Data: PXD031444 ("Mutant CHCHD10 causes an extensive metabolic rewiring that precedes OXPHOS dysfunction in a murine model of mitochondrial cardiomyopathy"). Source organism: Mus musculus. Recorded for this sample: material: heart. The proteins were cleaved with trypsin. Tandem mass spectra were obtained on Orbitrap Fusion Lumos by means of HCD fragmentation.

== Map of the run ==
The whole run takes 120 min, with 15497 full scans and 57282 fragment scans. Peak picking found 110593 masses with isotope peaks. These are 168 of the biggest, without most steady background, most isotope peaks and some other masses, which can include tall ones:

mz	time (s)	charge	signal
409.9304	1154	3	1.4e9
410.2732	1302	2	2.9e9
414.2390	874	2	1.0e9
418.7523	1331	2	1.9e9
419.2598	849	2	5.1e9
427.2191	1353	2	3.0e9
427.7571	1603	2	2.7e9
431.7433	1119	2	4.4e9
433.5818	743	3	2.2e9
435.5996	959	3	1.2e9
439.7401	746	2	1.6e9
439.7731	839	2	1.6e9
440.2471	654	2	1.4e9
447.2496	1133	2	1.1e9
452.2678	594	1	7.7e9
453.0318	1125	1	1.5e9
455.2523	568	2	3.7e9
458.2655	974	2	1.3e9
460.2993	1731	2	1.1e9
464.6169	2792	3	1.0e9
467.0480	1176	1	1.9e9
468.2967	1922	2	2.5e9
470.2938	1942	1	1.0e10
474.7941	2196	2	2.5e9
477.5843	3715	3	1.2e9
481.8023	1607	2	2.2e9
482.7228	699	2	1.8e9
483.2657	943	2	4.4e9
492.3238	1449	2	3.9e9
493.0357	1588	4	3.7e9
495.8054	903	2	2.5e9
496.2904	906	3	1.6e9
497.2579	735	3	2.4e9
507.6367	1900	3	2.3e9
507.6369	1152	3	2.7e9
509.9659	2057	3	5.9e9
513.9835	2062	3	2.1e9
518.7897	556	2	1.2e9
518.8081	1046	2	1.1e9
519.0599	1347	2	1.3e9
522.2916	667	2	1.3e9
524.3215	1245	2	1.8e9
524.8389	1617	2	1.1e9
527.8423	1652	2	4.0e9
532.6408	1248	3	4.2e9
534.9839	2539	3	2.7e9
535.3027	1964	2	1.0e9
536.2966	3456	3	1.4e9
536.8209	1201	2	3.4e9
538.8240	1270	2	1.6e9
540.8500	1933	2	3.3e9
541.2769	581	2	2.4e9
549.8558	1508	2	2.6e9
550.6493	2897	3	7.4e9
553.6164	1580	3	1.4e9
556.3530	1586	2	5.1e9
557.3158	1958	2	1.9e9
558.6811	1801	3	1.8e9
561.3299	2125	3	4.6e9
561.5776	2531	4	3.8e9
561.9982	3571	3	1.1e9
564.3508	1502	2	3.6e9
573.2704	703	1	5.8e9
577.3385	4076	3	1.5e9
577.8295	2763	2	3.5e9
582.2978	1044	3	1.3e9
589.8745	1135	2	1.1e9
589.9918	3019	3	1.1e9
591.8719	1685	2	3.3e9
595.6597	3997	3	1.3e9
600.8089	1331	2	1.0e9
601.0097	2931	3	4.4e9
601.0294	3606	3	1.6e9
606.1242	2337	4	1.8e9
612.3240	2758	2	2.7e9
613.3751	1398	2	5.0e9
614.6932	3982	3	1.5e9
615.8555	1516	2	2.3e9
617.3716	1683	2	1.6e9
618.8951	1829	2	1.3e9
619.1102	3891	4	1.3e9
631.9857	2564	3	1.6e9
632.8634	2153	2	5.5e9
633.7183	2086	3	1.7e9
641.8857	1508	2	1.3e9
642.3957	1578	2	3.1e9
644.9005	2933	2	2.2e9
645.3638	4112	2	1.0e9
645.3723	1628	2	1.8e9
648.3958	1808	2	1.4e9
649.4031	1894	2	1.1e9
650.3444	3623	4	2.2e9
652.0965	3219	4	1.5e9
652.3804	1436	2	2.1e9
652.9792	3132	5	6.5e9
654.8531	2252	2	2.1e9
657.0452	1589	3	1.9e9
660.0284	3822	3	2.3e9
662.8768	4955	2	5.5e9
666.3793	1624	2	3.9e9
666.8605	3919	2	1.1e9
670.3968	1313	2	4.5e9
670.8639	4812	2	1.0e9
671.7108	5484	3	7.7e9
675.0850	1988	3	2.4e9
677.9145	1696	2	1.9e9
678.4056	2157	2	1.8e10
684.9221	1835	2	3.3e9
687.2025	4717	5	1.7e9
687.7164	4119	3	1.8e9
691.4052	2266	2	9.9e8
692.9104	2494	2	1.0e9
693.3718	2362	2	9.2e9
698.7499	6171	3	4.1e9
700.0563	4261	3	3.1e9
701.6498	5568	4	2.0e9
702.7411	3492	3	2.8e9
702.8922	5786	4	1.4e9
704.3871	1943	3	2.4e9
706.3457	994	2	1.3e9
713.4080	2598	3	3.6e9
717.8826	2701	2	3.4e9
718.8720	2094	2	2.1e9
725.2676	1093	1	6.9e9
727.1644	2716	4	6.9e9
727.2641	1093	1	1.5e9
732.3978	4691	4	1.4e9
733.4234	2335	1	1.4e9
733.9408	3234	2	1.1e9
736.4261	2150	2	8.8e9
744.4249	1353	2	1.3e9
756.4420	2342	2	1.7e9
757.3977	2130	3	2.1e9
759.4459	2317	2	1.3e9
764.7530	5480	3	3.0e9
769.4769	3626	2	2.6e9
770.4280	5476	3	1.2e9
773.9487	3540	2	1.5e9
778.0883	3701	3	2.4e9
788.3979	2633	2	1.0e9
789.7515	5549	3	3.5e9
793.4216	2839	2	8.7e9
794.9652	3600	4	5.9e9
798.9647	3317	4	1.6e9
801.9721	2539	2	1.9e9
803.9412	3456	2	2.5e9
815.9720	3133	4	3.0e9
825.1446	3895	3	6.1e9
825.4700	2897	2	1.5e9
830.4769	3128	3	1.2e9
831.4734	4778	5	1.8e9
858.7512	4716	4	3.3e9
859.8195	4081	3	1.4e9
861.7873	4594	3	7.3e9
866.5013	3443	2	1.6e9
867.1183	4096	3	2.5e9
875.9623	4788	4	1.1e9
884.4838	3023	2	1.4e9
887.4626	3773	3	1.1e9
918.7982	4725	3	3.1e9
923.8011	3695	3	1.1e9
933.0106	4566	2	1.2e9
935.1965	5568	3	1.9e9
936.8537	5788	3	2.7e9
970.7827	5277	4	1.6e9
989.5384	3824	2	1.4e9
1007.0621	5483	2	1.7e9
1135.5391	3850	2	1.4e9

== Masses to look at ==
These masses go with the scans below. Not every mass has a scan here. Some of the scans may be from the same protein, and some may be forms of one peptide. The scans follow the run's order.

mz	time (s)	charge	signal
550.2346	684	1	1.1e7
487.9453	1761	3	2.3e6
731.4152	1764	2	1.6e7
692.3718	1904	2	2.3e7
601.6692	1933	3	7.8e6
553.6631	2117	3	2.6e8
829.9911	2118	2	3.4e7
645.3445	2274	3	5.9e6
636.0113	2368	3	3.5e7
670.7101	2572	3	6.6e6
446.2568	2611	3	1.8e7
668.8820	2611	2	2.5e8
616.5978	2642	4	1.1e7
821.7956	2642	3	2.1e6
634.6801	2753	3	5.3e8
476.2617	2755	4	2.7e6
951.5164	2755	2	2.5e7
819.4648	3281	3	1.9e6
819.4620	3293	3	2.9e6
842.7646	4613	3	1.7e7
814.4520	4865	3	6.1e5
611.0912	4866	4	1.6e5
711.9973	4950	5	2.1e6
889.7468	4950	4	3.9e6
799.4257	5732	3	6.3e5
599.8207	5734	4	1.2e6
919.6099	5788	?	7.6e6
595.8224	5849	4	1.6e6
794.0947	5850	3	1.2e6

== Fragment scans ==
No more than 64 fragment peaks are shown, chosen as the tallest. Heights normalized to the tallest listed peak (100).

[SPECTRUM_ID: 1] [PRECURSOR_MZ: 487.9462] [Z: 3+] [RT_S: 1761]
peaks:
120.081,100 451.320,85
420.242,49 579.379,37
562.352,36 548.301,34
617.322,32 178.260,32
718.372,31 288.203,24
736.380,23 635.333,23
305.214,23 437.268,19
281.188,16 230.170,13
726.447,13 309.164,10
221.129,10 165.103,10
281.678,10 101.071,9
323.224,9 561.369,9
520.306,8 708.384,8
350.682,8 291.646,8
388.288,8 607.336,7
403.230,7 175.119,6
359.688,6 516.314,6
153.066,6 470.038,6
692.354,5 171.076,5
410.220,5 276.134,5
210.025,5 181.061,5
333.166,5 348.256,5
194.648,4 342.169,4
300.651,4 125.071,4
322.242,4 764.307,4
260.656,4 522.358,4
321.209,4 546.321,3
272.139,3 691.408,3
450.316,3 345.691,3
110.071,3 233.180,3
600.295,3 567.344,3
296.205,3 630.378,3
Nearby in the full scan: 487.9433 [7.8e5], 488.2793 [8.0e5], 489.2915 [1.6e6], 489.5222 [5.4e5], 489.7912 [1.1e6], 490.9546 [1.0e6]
Leading candidate: [TMTpro]-DQSTFQK[TMTpro], probability 0.98
Assignments: 101.071: imm Q, 120.081: imm F, 276.134: FQ internal, 281.678: y_2-NH3++, 305.214: tag ion, 420.242: b_1, 451.320: y_1, 520.306: a_2, 548.301: b_2, 561.369: y_2-H2O, 562.352: y_2-NH3, 579.379: y_2, 607.336: a_3, 617.322: b_3-H2O, 635.333: b_3, 708.384: a_4, 718.372: b_4-H2O, 726.447: y_3, 736.380: b_4

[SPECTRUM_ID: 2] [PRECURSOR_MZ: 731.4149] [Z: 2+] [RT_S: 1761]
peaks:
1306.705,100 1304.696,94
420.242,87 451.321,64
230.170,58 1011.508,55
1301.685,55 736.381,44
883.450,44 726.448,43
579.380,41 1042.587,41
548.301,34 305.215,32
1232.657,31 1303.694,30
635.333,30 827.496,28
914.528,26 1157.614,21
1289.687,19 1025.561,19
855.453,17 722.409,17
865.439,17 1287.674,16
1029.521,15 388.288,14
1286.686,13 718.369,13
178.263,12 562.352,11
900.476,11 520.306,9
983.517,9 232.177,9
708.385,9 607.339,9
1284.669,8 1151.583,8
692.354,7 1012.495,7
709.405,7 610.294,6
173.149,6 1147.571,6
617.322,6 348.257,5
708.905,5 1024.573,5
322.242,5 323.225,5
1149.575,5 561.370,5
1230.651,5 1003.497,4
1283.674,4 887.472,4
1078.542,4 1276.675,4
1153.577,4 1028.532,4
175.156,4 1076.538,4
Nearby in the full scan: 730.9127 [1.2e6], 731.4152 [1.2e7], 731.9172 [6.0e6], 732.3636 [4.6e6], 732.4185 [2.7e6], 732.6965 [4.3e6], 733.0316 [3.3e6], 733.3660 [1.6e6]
The same neutral mass as scan 1, in a different charge state and at about the same time. Recurring here: scan 1's b_1, b_2, b_3, b_4, y_1, y_2 and y_3.
Leading candidate: [TMTpro]-DQSTFQK[TMTpro], probability 0.99
Assignments: 305.215: tag ion, 420.242: b_1, 451.321: y_1, 520.306: a_2, 548.301: b_2, 561.370: y_2-H2O, 562.352: y_2-NH3, 579.380: y_2, 607.339: a_3, 617.322: b_3-H2O, 635.333: b_3, 708.385: a_4, 718.369: b_4-H2O, 722.409: parent-H2O++, 726.448: y_3, 736.381: b_4, 827.496: y_4, 855.453: a_5, 865.439: b_5-H2O, 883.450: b_5, 914.528: y_5, 983.517: a_6, 1011.508: b_6, 1024.573: y_6-H2O, 1025.561: y_6-NH3, 1042.587: y_6

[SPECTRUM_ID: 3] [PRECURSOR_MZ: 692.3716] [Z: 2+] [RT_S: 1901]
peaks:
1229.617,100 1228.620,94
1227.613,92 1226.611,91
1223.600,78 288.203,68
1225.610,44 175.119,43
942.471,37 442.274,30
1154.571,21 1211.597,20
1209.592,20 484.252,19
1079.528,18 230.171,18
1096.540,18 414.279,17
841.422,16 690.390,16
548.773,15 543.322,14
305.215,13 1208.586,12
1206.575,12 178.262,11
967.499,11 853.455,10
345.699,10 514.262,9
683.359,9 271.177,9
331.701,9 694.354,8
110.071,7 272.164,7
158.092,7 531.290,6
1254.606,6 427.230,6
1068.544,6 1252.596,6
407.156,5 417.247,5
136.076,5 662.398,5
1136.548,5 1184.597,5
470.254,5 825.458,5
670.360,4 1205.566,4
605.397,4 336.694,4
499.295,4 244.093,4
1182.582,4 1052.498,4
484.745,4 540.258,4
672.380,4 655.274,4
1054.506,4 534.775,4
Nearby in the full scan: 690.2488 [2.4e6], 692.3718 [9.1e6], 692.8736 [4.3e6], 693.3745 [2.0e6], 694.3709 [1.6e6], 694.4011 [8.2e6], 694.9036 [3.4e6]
Leading candidate: [TMTpro]-HTFYNELR, probability 0.99
Assignments: 110.071: imm H, 136.076: imm Y, 158.092: y_1-NH3, 175.119: y_1, 271.177: y_2-NH3, 288.203: y_2, 305.215: tag ion, 407.156: YNE internal, 414.279: a_1, 417.247: y_3, 427.230: b_4++, 442.274: b_1, 484.252: b_5++, 514.262: y_4-NH3, 531.290: y_4, 540.258: b_6-NH3++, 543.322: b_2, 548.773: b_6++, 662.398: a_3, 672.380: b_3-H2O, 690.390: b_3, 694.354: y_5, 825.458: a_4, 841.422: y_6, 853.455: b_4, 942.471: y_7, 967.499: b_5, 1068.544: a_6, 1096.540: b_6

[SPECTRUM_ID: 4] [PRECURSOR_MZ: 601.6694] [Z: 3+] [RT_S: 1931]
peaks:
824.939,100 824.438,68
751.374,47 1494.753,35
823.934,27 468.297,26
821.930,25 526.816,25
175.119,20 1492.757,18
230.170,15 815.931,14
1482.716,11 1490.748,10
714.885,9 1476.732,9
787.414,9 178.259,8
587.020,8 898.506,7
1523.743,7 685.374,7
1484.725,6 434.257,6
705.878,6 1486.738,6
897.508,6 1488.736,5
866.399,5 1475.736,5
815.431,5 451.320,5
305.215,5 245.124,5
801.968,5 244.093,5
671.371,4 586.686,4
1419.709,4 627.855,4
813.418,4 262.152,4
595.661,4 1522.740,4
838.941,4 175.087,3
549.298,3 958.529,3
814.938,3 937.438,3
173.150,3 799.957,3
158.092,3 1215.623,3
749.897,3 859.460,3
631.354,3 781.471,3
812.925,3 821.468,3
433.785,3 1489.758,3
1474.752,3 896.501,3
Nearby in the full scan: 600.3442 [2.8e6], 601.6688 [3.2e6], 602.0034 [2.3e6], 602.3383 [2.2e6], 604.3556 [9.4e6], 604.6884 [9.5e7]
Leading candidate: [TMTpro]-EK[TMTpro]ADW[Oxidation]SSLSR, probability 0.90
Assignments: 158.092: y_1-NH3, 175.119: y_1, 245.124: y_2-NH3, 262.152: y_2, 305.215: tag ion, 433.785: b_2++, 434.257: b_1, 526.816: b_4++, 549.298: y_5, 595.661: parent-H2O+++, 627.855: b_5++, 671.371: b_6++, 685.374: y_9++, 705.878: b_7-H2O++, 714.885: b_7++, 751.374: y_6, 814.938: b_9++, 866.399: y_7, 937.438: y_8

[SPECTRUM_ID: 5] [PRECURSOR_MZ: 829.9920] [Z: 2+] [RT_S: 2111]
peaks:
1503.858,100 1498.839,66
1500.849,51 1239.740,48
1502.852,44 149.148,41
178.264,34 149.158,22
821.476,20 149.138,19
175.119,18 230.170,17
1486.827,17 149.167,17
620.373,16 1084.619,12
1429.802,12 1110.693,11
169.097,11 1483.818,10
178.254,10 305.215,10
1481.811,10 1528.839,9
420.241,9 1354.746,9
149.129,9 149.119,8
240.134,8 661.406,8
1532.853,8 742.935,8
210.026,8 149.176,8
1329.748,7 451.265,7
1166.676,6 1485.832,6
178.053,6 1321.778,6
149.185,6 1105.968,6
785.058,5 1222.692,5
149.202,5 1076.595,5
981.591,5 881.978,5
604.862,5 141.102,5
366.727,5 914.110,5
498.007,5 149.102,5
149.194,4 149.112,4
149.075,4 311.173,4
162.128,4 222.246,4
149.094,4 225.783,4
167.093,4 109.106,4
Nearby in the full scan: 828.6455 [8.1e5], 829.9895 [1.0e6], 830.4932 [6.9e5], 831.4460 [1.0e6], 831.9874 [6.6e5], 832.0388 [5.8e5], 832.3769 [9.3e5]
Leading candidate: [TMTpro]-DEK[TMTpro]VQLYR, probability 0.99
Assignments: 175.119: y_1, 305.215: tag ion, 420.241: b_1, 451.265: y_3, 604.862: b_5++, 620.373: y_7++, 661.406: b_6++, 742.935: b_7++, 821.476: parent-NH3++, 981.591: b_3, 1110.693: y_6, 1239.740: y_7

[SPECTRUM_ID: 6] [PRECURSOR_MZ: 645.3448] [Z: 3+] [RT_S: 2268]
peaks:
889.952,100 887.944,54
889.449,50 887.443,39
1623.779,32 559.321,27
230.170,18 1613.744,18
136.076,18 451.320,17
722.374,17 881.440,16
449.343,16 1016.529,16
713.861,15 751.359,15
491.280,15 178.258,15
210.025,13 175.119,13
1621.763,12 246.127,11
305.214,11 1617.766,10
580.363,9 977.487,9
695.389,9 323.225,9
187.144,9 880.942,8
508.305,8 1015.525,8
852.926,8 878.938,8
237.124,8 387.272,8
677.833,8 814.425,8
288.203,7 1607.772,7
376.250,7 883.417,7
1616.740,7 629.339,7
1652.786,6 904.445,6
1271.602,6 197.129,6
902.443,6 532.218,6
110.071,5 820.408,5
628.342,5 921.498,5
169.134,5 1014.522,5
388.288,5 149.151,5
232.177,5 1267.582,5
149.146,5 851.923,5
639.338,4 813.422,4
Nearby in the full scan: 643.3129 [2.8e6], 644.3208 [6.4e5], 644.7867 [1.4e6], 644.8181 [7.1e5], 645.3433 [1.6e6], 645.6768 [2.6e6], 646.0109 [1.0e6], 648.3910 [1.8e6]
Leading candidate: [TMTpro]-ADW[Dioxidation]SSLSRDEK[TMTpro], probability 0.35; or something unlisted, probability 0.65
Assignments: 305.214: tag ion, 376.250: b_1, 451.320: y_1, 491.280: b_2, 580.363: y_2, 639.338: parent-H2O+++, 677.833: b_9++, 695.389: y_3, 713.861: y_9-NH3++, 722.374: y_9++, 883.417: b_5, 921.498: y_5-NH3

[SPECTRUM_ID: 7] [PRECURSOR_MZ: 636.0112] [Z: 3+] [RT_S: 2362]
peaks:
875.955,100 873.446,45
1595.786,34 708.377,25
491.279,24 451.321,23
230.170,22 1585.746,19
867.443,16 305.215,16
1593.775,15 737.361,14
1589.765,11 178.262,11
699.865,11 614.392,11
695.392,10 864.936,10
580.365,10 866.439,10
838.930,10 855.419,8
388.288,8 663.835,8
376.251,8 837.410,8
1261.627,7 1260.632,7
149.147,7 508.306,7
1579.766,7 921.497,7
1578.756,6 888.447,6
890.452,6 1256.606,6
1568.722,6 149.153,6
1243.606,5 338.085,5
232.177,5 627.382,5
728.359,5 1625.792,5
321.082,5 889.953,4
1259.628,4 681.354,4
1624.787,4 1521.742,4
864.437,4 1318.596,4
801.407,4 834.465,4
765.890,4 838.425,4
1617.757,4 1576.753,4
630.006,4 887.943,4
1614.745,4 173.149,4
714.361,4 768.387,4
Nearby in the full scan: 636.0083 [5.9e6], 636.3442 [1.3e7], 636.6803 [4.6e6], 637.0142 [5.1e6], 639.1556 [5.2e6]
Leading candidate: [TMTpro]-ADW[Trp->Kynurenin]SSLSRDEK[TMTpro], probability 0.90
Assignments: 305.215: tag ion, 376.251: b_1, 451.321: y_1, 491.279: b_2, 580.365: y_2, 630.006: parent-H2O+++, 663.835: b_9++, 681.354: b_3, 695.392: y_3, 699.865: y_9-NH3++, 708.377: y_9++, 728.359: b_10++, 765.890: y_10++, 768.387: b_4, 834.465: y_4-NH3, 837.410: b_5-H2O, 855.419: b_5, 921.497: y_5-NH3

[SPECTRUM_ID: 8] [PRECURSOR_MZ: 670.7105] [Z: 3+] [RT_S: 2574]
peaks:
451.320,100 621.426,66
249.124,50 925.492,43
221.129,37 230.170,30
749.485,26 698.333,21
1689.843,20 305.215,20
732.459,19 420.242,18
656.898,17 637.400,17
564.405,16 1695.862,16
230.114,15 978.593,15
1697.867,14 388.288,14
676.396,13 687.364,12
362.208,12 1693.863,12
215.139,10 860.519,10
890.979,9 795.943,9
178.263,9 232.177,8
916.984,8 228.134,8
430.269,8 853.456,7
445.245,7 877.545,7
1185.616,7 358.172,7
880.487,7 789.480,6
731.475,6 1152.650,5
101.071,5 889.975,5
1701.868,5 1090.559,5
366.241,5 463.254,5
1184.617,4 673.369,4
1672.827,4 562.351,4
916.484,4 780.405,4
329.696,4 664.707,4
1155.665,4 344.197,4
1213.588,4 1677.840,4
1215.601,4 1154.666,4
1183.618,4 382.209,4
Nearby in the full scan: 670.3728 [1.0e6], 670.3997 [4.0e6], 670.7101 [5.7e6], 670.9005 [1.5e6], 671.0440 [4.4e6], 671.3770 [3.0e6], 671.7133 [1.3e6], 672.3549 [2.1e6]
Leading candidate: [TMTpro]-DYDK[TMTpro]NEWK[TMTpro], probability 0.98
Assignments: 305.215: tag ion, 420.242: b_1, 451.320: y_1, 637.400: y_2, 656.898: y_5++, 664.707: parent-H2O+++, 676.396: K[TMTpro]NE internal, 687.364: b_6++, 698.333: b_3, 780.405: b_7++, 795.943: y_7++, 880.487: y_4

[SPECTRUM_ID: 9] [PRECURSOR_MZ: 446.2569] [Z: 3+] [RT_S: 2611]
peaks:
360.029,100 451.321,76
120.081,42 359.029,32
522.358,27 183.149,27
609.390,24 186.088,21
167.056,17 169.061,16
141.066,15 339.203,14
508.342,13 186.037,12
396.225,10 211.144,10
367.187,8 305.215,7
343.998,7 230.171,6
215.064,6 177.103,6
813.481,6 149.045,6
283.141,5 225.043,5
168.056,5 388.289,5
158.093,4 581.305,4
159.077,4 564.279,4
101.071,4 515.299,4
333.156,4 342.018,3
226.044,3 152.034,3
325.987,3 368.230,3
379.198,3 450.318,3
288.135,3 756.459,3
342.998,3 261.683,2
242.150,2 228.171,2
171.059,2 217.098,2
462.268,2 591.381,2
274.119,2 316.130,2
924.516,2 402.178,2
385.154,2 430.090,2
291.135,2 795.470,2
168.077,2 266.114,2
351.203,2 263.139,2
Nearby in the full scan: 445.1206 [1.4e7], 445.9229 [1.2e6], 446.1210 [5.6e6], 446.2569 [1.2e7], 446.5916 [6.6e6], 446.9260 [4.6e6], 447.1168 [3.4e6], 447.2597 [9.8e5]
Leading candidate: ANPIQGFSAK[TMTpro], probability 0.99
Assignments: 101.071: imm Q, 120.081: imm F, 141.066: SA-H2O internal, 158.093: a_2, 159.077: SA internal, 168.077: b_2-H2O, 169.061: b_2-NH3, 183.149: PI-CO internal, 186.088: b_2, 211.144: PI internal, 242.150: IQ internal, 261.683: y_2++, 266.114: b_3-NH3, 283.141: b_3, 305.215: tag ion, 333.156: QGF internal, 339.203: PIQ internal, 368.230: a_4, 379.198: b_4-NH3, 396.225: b_4, 451.321: y_1, 462.268: y_6-H2O++, 522.358: y_2, 564.279: b_6-NH3, 581.305: b_6, 591.381: y_3-H2O, 609.390: y_3, 756.459: y_4, 795.470: y_5-H2O, 813.481: y_5, 924.516: y_6-NH3

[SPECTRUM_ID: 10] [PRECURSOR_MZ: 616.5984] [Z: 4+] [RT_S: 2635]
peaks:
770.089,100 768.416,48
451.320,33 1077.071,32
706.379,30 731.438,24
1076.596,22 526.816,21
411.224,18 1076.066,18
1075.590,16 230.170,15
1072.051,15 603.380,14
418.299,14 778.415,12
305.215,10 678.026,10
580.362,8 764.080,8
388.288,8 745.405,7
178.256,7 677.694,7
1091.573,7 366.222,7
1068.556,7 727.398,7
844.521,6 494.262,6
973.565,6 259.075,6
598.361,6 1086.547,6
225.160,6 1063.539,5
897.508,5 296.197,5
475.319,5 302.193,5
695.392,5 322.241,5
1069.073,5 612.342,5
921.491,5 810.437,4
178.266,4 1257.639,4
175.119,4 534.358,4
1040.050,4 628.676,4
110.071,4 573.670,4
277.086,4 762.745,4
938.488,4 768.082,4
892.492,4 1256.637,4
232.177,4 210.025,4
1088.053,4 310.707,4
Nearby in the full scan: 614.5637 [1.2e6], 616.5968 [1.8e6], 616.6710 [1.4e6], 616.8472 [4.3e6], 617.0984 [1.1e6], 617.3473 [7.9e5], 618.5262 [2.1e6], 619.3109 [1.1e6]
Against scan 7, the neutral mass is about 557.35 Da heavier. The peaks in common include scan 7's y_1, y_2 and y_3.
Leading candidate: [TMTpro]-EK[TMTpro]ADWSSLSRDEK[TMTpro], probability 0.90
Assignments: 305.215: tag ion, 451.320: y_1, 526.816: b_4++, 580.362: y_2, 612.342: parent-NH3++++, 628.676: b_11+++, 695.392: y_3, 706.379: y_9++, 921.491: y_5-NH3
Probable second peptide in the scan: [TMTpro]-IGQQIEM[Oxidation]EM[Oxidation]K[TMTpro] (3+), giving 475.319: b_2, 603.380: b_3, 727.398: y_3, 731.438: b_4, 844.521: b_5, 973.565: b_6

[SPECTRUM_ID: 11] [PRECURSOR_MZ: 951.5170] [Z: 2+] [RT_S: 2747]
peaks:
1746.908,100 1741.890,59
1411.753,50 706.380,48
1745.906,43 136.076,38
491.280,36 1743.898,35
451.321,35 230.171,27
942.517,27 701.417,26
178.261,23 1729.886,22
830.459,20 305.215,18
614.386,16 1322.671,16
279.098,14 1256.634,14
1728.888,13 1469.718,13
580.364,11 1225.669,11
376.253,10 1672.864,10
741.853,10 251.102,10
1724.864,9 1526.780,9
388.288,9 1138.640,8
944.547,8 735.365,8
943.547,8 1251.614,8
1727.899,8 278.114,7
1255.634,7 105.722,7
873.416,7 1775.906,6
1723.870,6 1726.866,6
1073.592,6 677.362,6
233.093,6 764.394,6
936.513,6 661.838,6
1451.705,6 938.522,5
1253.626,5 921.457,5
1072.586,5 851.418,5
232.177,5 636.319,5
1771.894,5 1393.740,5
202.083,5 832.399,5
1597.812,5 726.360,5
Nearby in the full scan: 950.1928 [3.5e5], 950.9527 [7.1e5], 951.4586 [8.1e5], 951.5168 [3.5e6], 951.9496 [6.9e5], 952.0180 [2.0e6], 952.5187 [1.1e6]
Relative to scan 7, the neutral mass is about 3.99 Da lighter. Shared peaks include scan 7's b_1, b_2, y_1 and y_2. Shifted by that mass, divided by the ion's charge: that scan's b_3 to 677.362, b_4 to 764.394, b_5 to 851.418, b_9++ to 661.838, b_10++ to 726.360.
Leading candidate: [TMTpro]-ADWSSLSRDEK[TMTpro], probability 0.99
Assignments: 305.215: tag ion, 376.253: b_1, 451.321: y_1, 491.280: b_2, 580.364: y_2, 661.838: b_9++, 677.362: b_3, 706.380: y_9++, 726.360: b_10++, 764.394: b_4, 851.418: b_5, 938.522: y_5, 942.517: parent-H2O++, 1138.640: y_7, 1225.669: y_8, 1322.671: b_9, 1393.740: y_9-H2O, 1411.753: y_9, 1451.705: b_10, 1526.780: y_10

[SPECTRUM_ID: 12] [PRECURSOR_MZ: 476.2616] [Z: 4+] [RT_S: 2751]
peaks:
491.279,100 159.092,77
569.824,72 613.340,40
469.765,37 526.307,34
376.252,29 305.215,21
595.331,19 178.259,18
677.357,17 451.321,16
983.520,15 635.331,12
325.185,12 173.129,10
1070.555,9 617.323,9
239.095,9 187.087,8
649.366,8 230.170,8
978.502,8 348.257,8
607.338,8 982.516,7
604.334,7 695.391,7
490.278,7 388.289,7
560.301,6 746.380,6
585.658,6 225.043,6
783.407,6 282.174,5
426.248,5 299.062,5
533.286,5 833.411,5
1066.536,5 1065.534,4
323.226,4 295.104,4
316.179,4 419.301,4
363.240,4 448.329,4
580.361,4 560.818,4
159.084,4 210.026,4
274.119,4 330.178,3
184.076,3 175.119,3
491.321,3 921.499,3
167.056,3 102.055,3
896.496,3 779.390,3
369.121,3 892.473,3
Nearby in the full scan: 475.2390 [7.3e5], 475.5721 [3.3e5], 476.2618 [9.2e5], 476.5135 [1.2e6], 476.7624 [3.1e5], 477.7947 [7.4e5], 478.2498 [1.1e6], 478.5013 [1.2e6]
The same neutral mass as scan 11, at another charge and at about the same time. Recurring here: that scan's b_1, b_2, b_3, y_1 and y_2.
Leading candidate: [TMTpro]-ADWSSLSRDEK[TMTpro], probability 0.99
Assignments: 102.055: imm E, 159.092: imm W, 274.119: WS internal, 282.174: y_2-NH3++, 305.215: tag ion, 348.257: a_1, 376.252: b_1, 426.248: y_4++, 451.321: y_1, 469.765: y_5++, 491.279: b_2, 526.307: y_6++, 560.818: y_7-H2O++, 569.824: y_7++, 580.361: y_2, 613.340: y_8++, 649.366: a_3, 677.357: b_3, 695.391: y_3, 746.380: b_4-H2O, 833.411: b_5-H2O, 921.499: y_5-NH3

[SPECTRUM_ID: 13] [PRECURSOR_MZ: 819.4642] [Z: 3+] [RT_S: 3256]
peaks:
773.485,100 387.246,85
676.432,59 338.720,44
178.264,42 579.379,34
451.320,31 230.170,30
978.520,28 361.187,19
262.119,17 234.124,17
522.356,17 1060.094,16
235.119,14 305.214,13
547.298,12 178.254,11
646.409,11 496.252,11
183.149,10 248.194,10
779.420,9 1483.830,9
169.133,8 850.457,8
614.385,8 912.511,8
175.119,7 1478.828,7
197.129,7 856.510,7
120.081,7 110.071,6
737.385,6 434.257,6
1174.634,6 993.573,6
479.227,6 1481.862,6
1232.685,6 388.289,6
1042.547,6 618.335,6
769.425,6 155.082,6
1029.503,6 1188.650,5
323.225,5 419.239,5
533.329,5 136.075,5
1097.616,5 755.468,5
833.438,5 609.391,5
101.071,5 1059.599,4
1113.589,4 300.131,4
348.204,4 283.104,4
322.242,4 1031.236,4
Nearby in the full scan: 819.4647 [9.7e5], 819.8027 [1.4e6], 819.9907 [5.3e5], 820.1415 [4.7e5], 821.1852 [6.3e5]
Leading candidate: NFVAPHLAQPVGNQPLPPGAK[TMTpro], probability 0.99
Assignments: 101.071: imm Q, 110.071: imm H, 120.081: imm F, 155.082: PG internal, 169.133: PV-CO internal, 197.129: PV internal, 234.124: a_2, 235.119: PH internal, 262.119: b_2, 300.131: GNQ internal, 305.214: tag ion, 338.720: y_4++, 348.204: PHL internal, 361.187: b_3, 387.246: y_5++, 419.239: APHL internal, 451.320: y_1, 496.252: PVGNQ internal, 522.356: y_2, 547.298: PHLAQ internal, 579.379: y_3, 676.432: y_4, 737.385: b_14++, 773.485: y_5, 779.420: b_7, 833.438: b_8-NH3, 850.457: b_8, 978.520: b_9, 1174.634: b_11

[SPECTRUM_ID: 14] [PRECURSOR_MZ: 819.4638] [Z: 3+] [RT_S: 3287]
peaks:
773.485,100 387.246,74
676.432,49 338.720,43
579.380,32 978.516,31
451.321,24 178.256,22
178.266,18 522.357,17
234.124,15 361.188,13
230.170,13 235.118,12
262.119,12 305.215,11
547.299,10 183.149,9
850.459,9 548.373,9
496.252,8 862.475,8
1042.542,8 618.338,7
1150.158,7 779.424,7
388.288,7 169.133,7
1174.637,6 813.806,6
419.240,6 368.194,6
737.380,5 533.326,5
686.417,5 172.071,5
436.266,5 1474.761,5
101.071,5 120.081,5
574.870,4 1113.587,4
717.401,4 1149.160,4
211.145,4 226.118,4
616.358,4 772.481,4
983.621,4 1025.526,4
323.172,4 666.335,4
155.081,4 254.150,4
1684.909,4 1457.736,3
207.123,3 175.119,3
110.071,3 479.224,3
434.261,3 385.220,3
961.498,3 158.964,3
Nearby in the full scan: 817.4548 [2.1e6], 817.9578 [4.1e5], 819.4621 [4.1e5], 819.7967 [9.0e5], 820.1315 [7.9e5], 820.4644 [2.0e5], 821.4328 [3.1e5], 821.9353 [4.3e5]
The same precursor as scan 13. Shared peaks include that scan's b_14++, y_1, y_2, y_3, y_4, y_4++, y_5 and y_5++.
Leading candidate: NFVAPHLAQPVGNQPLPPGAK[TMTpro], probability 0.99
Assignments: 101.071: imm Q, 110.071: imm H, 120.081: imm F, 155.081: PG internal, 172.071: GN internal, 183.149: PL-CO internal, 207.123: PH-CO internal, 211.145: PL internal, 226.118: QP internal, 234.124: a_2, 235.118: PH internal, 254.150: PVG internal, 262.119: b_2, 305.215: tag ion, 323.172: PPGA internal, 338.720: y_4++, 361.188: b_3, 368.194: PVGN internal, 387.246: y_5++, 419.240: APHL internal, 451.321: y_1, 496.252: PVGNQ internal, 522.357: y_2, 547.299: PHLAQ internal, 579.380: y_3, 666.335: b_6, 676.432: y_4, 737.380: b_14++, 773.485: y_5, 779.424: b_7, 850.459: b_8, 961.498: b_9-NH3, 978.516: b_9, 983.621: y_7, 1174.637: b_11

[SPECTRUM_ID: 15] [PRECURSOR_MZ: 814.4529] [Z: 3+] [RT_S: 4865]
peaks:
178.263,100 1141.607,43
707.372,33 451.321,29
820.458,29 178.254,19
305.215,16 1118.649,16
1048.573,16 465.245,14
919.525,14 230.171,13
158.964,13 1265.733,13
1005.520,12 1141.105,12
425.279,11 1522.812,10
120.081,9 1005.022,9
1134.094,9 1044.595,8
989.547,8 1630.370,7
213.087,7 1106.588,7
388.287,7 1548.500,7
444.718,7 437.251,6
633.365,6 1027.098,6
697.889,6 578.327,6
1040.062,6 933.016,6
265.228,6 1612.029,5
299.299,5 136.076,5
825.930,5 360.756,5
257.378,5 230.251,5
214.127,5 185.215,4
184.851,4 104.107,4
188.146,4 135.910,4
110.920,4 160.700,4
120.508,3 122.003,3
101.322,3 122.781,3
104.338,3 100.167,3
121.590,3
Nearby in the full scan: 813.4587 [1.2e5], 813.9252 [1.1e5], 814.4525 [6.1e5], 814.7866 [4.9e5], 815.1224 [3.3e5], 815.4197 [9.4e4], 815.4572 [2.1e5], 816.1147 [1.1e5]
Leading candidate: [TMTpro]-C[Carbamidomethyl]LELVEQFGPDELRK[TMTpro], probability 0.99
Assignments: 120.081: imm F, 305.215: tag ion, 360.756: y_3++, 425.279: y_4++, 437.251: a_1, 451.321: y_1, 465.245: b_1, 578.327: b_2, 633.365: y_8++, 707.372: b_3, 820.458: b_4, 919.525: b_5, 1044.595: y_6-NH3, 1048.573: b_6, 1118.649: y_7, 1522.812: y_10

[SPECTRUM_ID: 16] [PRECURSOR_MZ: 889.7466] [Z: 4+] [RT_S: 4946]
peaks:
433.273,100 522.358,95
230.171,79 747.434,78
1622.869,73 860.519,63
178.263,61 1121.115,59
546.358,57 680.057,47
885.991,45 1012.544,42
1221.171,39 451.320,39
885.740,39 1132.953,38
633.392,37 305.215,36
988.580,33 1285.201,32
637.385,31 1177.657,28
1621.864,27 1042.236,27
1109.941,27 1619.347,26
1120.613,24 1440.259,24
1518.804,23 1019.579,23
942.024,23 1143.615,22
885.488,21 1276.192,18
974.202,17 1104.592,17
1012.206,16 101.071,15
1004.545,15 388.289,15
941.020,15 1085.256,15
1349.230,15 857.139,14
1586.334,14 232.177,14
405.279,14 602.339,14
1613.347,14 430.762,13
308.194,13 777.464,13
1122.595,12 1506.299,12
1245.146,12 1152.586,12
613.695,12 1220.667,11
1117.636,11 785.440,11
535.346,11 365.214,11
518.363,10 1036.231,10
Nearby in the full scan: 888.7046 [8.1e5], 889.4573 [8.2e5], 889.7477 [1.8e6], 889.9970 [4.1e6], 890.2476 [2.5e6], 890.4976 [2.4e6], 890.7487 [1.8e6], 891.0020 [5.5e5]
Leading candidate: [TMTpro]-QISNLQQSISDAEQRGENALK[TMTpro]DAK[TMTpro], probability 0.99
Assignments: 101.071: imm Q, 305.215: tag ion, 405.279: a_1, 433.273: b_1, 451.320: y_1, 518.363: a_2, 522.358: y_2, 535.346: y_4++, 546.358: b_2, 633.392: b_3, 637.385: y_3, 680.057: y_13+++, 747.434: b_4, 777.464: y_9++, 860.519: b_5, 885.488: parent-NH3++++, 885.740: parent-NH3++++ iso1, 885.991: parent-NH3++++ iso2, 988.580: b_6, 1012.206: b_22+++, 1012.544: b_22+++ iso1, 1019.579: y_13++, 1120.613: y_15++, 1121.115: y_15++ iso1, 1220.667: y_17++, 1276.192: y_18-NH3++, 1518.804: b_11

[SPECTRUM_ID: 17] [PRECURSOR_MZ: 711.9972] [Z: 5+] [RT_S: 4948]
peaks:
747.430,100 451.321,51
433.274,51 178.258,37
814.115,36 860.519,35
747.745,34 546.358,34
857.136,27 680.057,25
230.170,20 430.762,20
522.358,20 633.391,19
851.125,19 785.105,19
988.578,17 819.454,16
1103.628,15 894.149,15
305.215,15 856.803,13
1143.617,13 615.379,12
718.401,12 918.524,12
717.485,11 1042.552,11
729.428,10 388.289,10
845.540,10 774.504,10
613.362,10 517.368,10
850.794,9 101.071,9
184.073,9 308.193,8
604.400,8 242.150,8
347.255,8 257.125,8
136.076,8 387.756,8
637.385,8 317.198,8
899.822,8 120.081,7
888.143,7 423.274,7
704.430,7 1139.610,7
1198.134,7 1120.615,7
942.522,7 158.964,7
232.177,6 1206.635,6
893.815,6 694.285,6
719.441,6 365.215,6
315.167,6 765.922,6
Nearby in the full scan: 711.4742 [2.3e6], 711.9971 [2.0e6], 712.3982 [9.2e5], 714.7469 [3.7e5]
The same neutral mass as scan 16, in a different charge state and at about the same time. Shared peaks include scan 16's b_4, b_5, b_6, y_1, y_2, y_3, y_13+++ and y_15++.
Leading candidate: [TMTpro]-QISNLQQSISDAEQRGENALK[TMTpro]DAK[TMTpro], probability 0.99
Assignments: 101.071: imm Q, 242.150: LQ internal, 257.125: QQ internal, 305.215: tag ion, 315.167: ISN internal, 433.274: b_1, 451.321: y_1, 522.358: y_2, 546.358: b_2, 613.362: y_11+++, 615.379: b_3-H2O, 633.391: b_3, 637.385: y_3, 680.057: y_13+++, 718.401: y_14+++, 719.441: a_4, 729.428: b_4-H2O, 747.430: b_4, 785.105: y_16+++, 814.115: y_17+++, 856.803: y_18+++, 857.136: y_18+++ iso1, 860.519: b_5, 988.578: b_6, 1120.615: y_15++

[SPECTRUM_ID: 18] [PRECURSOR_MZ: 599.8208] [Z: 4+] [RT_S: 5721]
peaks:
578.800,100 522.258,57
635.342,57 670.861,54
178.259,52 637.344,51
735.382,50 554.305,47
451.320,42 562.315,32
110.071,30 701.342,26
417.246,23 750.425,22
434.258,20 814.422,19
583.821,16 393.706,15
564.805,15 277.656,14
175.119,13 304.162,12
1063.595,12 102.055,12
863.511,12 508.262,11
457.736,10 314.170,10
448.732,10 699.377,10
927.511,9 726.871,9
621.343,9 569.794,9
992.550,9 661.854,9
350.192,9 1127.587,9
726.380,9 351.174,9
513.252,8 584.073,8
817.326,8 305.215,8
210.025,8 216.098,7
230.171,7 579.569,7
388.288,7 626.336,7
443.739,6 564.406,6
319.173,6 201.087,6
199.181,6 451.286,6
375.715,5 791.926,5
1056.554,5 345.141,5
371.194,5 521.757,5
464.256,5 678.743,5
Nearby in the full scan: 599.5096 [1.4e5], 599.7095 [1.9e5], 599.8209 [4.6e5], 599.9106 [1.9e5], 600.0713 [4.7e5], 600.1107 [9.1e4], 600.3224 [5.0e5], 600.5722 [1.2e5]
Leading candidate: [TMTpro]-EQHSQELLAELLM[Oxidation]HLER, probability 0.99
Assignments: 102.055: imm E, 110.071: imm H, 175.119: y_1, 201.087: AE internal, 216.098: SQ internal, 277.656: y_4++, 304.162: y_2, 305.215: tag ion, 314.170: LAE internal, 319.173: y_5-CH4SO++, 345.141: SQE internal, 350.192: b_3++, 351.174: y_5++, 371.194: QEL internal, 393.706: b_4++, 417.246: y_3, 434.258: b_1, 448.732: b_5-H2O++, 457.736: b_5++, 464.256: y_7++, 513.252: b_6-H2O++, 522.258: b_6++, 554.305: y_4, 562.315: b_2, 569.794: b_7-H2O++, 578.800: b_7++, 583.821: parent-CH4SO++++, 584.073: parent-CH4SO++++ iso1, 626.336: b_8-H2O++, 635.342: b_8++, 637.344: y_5-CH4SO, 661.854: b_9-H2O++, 670.861: b_9++, 699.377: b_3, 701.342: y_5, 726.380: b_10-H2O++, 726.871: b_10-NH3++, 735.382: b_10++, 750.425: y_6-CH4SO, 791.926: b_11++, 814.422: y_6, 863.511: y_7-CH4SO, 927.511: y_7, 992.550: y_8-CH4SO, 1056.554: y_8, 1063.595: y_9-CH4SO, 1127.587: y_9

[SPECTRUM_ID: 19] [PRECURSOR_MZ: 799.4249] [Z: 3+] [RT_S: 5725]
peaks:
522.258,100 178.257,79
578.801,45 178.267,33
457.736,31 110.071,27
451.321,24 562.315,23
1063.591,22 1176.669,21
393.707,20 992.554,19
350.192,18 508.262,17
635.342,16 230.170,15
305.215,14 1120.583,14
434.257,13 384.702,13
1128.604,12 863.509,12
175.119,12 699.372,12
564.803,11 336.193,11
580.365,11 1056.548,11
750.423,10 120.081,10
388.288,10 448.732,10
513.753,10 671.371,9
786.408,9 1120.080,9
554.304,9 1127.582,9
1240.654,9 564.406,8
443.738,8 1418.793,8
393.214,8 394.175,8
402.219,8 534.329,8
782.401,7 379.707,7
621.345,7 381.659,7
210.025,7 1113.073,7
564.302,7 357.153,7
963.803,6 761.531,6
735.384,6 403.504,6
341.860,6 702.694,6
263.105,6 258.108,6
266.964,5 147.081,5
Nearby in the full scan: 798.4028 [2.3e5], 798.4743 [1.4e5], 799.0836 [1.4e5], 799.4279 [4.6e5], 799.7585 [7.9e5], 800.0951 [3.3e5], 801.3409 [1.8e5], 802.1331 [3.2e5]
Same neutral mass as scan 18, at another charge and at about the same time. The peaks in common include that scan's b_6++, b_7++, b_8++, b_10++, y_1, y_4, y_8 and y_9.
Leading candidate: [TMTpro]-EQHSQELLAELLM[Oxidation]HLER, probability 0.99
Assignments: 110.071: imm H, 175.119: y_1, 258.108: QE internal, 305.215: tag ion, 350.192: b_3++, 384.702: b_4-H2O++, 393.707: b_4++, 434.257: b_1, 448.732: b_5-H2O++, 457.736: b_5++, 522.258: b_6++, 554.304: y_4, 562.315: b_2, 564.302: y_9++, 578.801: b_7++, 635.342: b_8++, 671.371: a_3, 699.372: b_3, 735.384: b_10++, 750.423: y_6-CH4SO, 786.408: b_4, 863.509: y_7-CH4SO, 992.554: y_8-CH4SO, 1056.548: y_8, 1063.591: y_9-CH4SO, 1127.582: y_9, 1176.669: y_10-CH4SO, 1418.793: y_12-CH4SO

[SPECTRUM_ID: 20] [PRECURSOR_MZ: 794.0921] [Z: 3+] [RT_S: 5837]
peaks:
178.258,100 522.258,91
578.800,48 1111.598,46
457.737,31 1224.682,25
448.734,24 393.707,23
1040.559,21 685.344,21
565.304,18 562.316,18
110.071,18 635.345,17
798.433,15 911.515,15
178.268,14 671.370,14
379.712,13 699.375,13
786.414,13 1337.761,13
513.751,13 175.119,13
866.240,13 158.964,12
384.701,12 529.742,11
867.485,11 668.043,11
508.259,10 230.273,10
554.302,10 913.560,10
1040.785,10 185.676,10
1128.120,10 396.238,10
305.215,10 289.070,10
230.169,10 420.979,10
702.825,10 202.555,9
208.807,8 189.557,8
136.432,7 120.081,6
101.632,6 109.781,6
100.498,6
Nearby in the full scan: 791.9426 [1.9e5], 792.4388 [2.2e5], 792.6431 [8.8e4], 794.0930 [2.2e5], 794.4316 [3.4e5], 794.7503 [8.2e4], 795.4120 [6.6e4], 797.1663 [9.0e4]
Against scan 19, this peptide measures about 16.00 Da lighter. Shared peaks include scan 19's b_4, b_4++, b_5++, b_6++, b_7++, b_8++, y_1 and y_4. Shifted by that mass: that scan's y_8 to 1040.559, y_9 to 1111.598.
Leading candidate: [TMTpro]-EQHSQELLAELLMHLER, probability 0.99
Assignments: 110.071: imm H, 175.119: y_1, 305.215: tag ion, 384.701: b_4-H2O++, 393.707: b_4++, 448.734: b_5-H2O++, 457.737: b_5++, 522.258: b_6++, 554.302: y_4, 562.316: b_2, 578.800: b_7++, 635.345: b_8++, 685.344: y_5, 699.375: b_3, 786.414: b_4, 798.433: y_6, 911.515: y_7, 1040.559: y_8, 1111.598: y_9, 1224.682: y_10, 1337.761: y_11

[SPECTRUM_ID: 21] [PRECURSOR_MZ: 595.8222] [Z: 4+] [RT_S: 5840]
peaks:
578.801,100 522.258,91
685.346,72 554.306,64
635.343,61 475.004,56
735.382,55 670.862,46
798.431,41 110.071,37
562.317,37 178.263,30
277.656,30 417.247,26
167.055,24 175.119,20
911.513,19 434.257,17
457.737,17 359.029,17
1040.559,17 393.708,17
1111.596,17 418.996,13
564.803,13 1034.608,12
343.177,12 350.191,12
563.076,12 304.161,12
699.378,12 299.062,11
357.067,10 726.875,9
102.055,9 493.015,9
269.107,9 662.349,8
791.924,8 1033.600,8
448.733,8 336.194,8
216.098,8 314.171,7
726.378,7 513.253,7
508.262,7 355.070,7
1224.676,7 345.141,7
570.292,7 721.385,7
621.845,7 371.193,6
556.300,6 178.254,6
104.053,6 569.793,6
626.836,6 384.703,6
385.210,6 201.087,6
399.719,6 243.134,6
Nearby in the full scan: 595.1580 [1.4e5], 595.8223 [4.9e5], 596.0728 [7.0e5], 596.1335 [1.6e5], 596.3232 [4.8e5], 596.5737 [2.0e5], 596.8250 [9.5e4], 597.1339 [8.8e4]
The same neutral mass as scan 20, at another charge and at about the same time. Shared peaks include scan 20's y_1, y_4, y_5, y_6, y_7, y_8, y_9 and y_10.
Leading candidate: [TMTpro]-EQHSQELLAELLMHLER, probability 0.99
Assignments: 102.055: imm E, 104.053: imm M, 110.071: imm H, 175.119: y_1, 201.087: AE internal, 216.098: SQ internal, 243.134: EL internal, 269.107: MH internal, 277.656: y_4++, 304.161: y_2, 314.171: LAE internal, 343.177: y_5++, 345.141: SQE internal, 350.191: b_3++, 371.193: QEL internal, 384.703: b_4-H2O++, 393.708: b_4++, 399.719: y_6++, 417.247: y_3, 434.257: b_1, 448.733: b_5-H2O++, 457.737: b_5++, 513.253: b_6-H2O++, 522.258: b_6++, 554.306: y_4, 556.300: y_9++, 562.317: b_2, 569.793: b_7-H2O++, 570.292: b_7-NH3++, 578.801: b_7++, 635.343: b_8++, 662.349: b_9-NH3++, 670.862: b_9++, 685.346: y_5, 699.378: b_3, 726.378: b_10-H2O++, 726.875: b_10-NH3++, 735.382: b_10++, 791.924: b_11++, 798.431: y_6, 911.513: y_7, 1040.559: y_8, 1111.596: y_9, 1224.676: y_10

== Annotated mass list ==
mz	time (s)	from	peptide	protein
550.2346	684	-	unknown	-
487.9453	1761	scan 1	[TMTpro]-DQSTFQK[TMTpro]	Tbrg4
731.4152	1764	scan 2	[TMTpro]-DQSTFQK[TMTpro]	Tbrg4
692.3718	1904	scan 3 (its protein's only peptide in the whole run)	[TMTpro]-HTFYNELR	Actc1 (or a close relative) (rests on one peptide)
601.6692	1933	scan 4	[TMTpro]-EK[TMTpro]ADW[Oxidation]SSLSR	Cox4i1
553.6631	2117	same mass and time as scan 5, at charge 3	[TMTpro]-DEK[TMTpro]VQLYR	Cox4i1
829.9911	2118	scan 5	[TMTpro]-DEK[TMTpro]VQLYR	Cox4i1
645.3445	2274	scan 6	[TMTpro]-ADW[Dioxidation]SSLSRDEK[TMTpro] (only a guess)	Cox4i1, if the peptide is right
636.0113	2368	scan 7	[TMTpro]-ADW[Trp->Kynurenin]SSLSRDEK[TMTpro]	Cox4i1
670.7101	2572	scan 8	[TMTpro]-DYDK[TMTpro]NEWK[TMTpro]	Cox4i1
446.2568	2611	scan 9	ANPIQGFSAK[TMTpro]	Cox4i1
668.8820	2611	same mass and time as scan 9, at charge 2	ANPIQGFSAK[TMTpro]	Cox4i1
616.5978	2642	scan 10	[TMTpro]-EK[TMTpro]ADWSSLSRDEK[TMTpro]	Cox4i1
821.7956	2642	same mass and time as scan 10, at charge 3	[TMTpro]-EK[TMTpro]ADWSSLSRDEK[TMTpro]	Cox4i1
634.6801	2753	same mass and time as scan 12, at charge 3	[TMTpro]-ADWSSLSRDEK[TMTpro]	Cox4i1
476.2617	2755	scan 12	[TMTpro]-ADWSSLSRDEK[TMTpro]	Cox4i1
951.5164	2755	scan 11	[TMTpro]-ADWSSLSRDEK[TMTpro]	Cox4i1
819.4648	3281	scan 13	NFVAPHLAQPVGNQPLPPGAK[TMTpro]	Tbrg4
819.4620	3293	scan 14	NFVAPHLAQPVGNQPLPPGAK[TMTpro]	Tbrg4
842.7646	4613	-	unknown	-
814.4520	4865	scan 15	[TMTpro]-C[Carbamidomethyl]LELVEQFGPDELRK[TMTpro]	Tbrg4
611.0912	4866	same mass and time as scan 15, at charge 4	[TMTpro]-C[Carbamidomethyl]LELVEQFGPDELRK[TMTpro]	Tbrg4
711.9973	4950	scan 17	[TMTpro]-QISNLQQSISDAEQRGENALK[TMTpro]DAK[TMTpro]	KRT1 of Homo sapiens (or a close relative), a contaminant
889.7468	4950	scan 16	[TMTpro]-QISNLQQSISDAEQRGENALK[TMTpro]DAK[TMTpro]	KRT1 of Homo sapiens (or a close relative), a contaminant
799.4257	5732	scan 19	[TMTpro]-EQHSQELLAELLM[Oxidation]HLER	Tbrg4
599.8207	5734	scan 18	[TMTpro]-EQHSQELLAELLM[Oxidation]HLER	Tbrg4
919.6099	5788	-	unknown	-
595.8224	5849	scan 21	[TMTpro]-EQHSQELLAELLMHLER	Tbrg4
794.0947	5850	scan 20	[TMTpro]-EQHSQELLAELLMHLER	Tbrg4

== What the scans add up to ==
- Scans 1, 2, 13, 14, 15, 18, 19, 20 and 21: 4 peptides of FAST kinase domain-containing protein 4 (Tbrg4, Q91YM4). These scans cover residues 195-211, 244-258, 446-452 and 538-558 of its 630 residues.
- Scans 4, 5, 7, 8, 9, 10, 11 and 12: 6 peptides of Cytochrome c oxidase subunit 4 isoform 1, mitochondrial (Cox4i1, P19783). These scans cover residues 66-83, 150-159 and 161-168 of its 169 residues. Scan 6 may belong here too.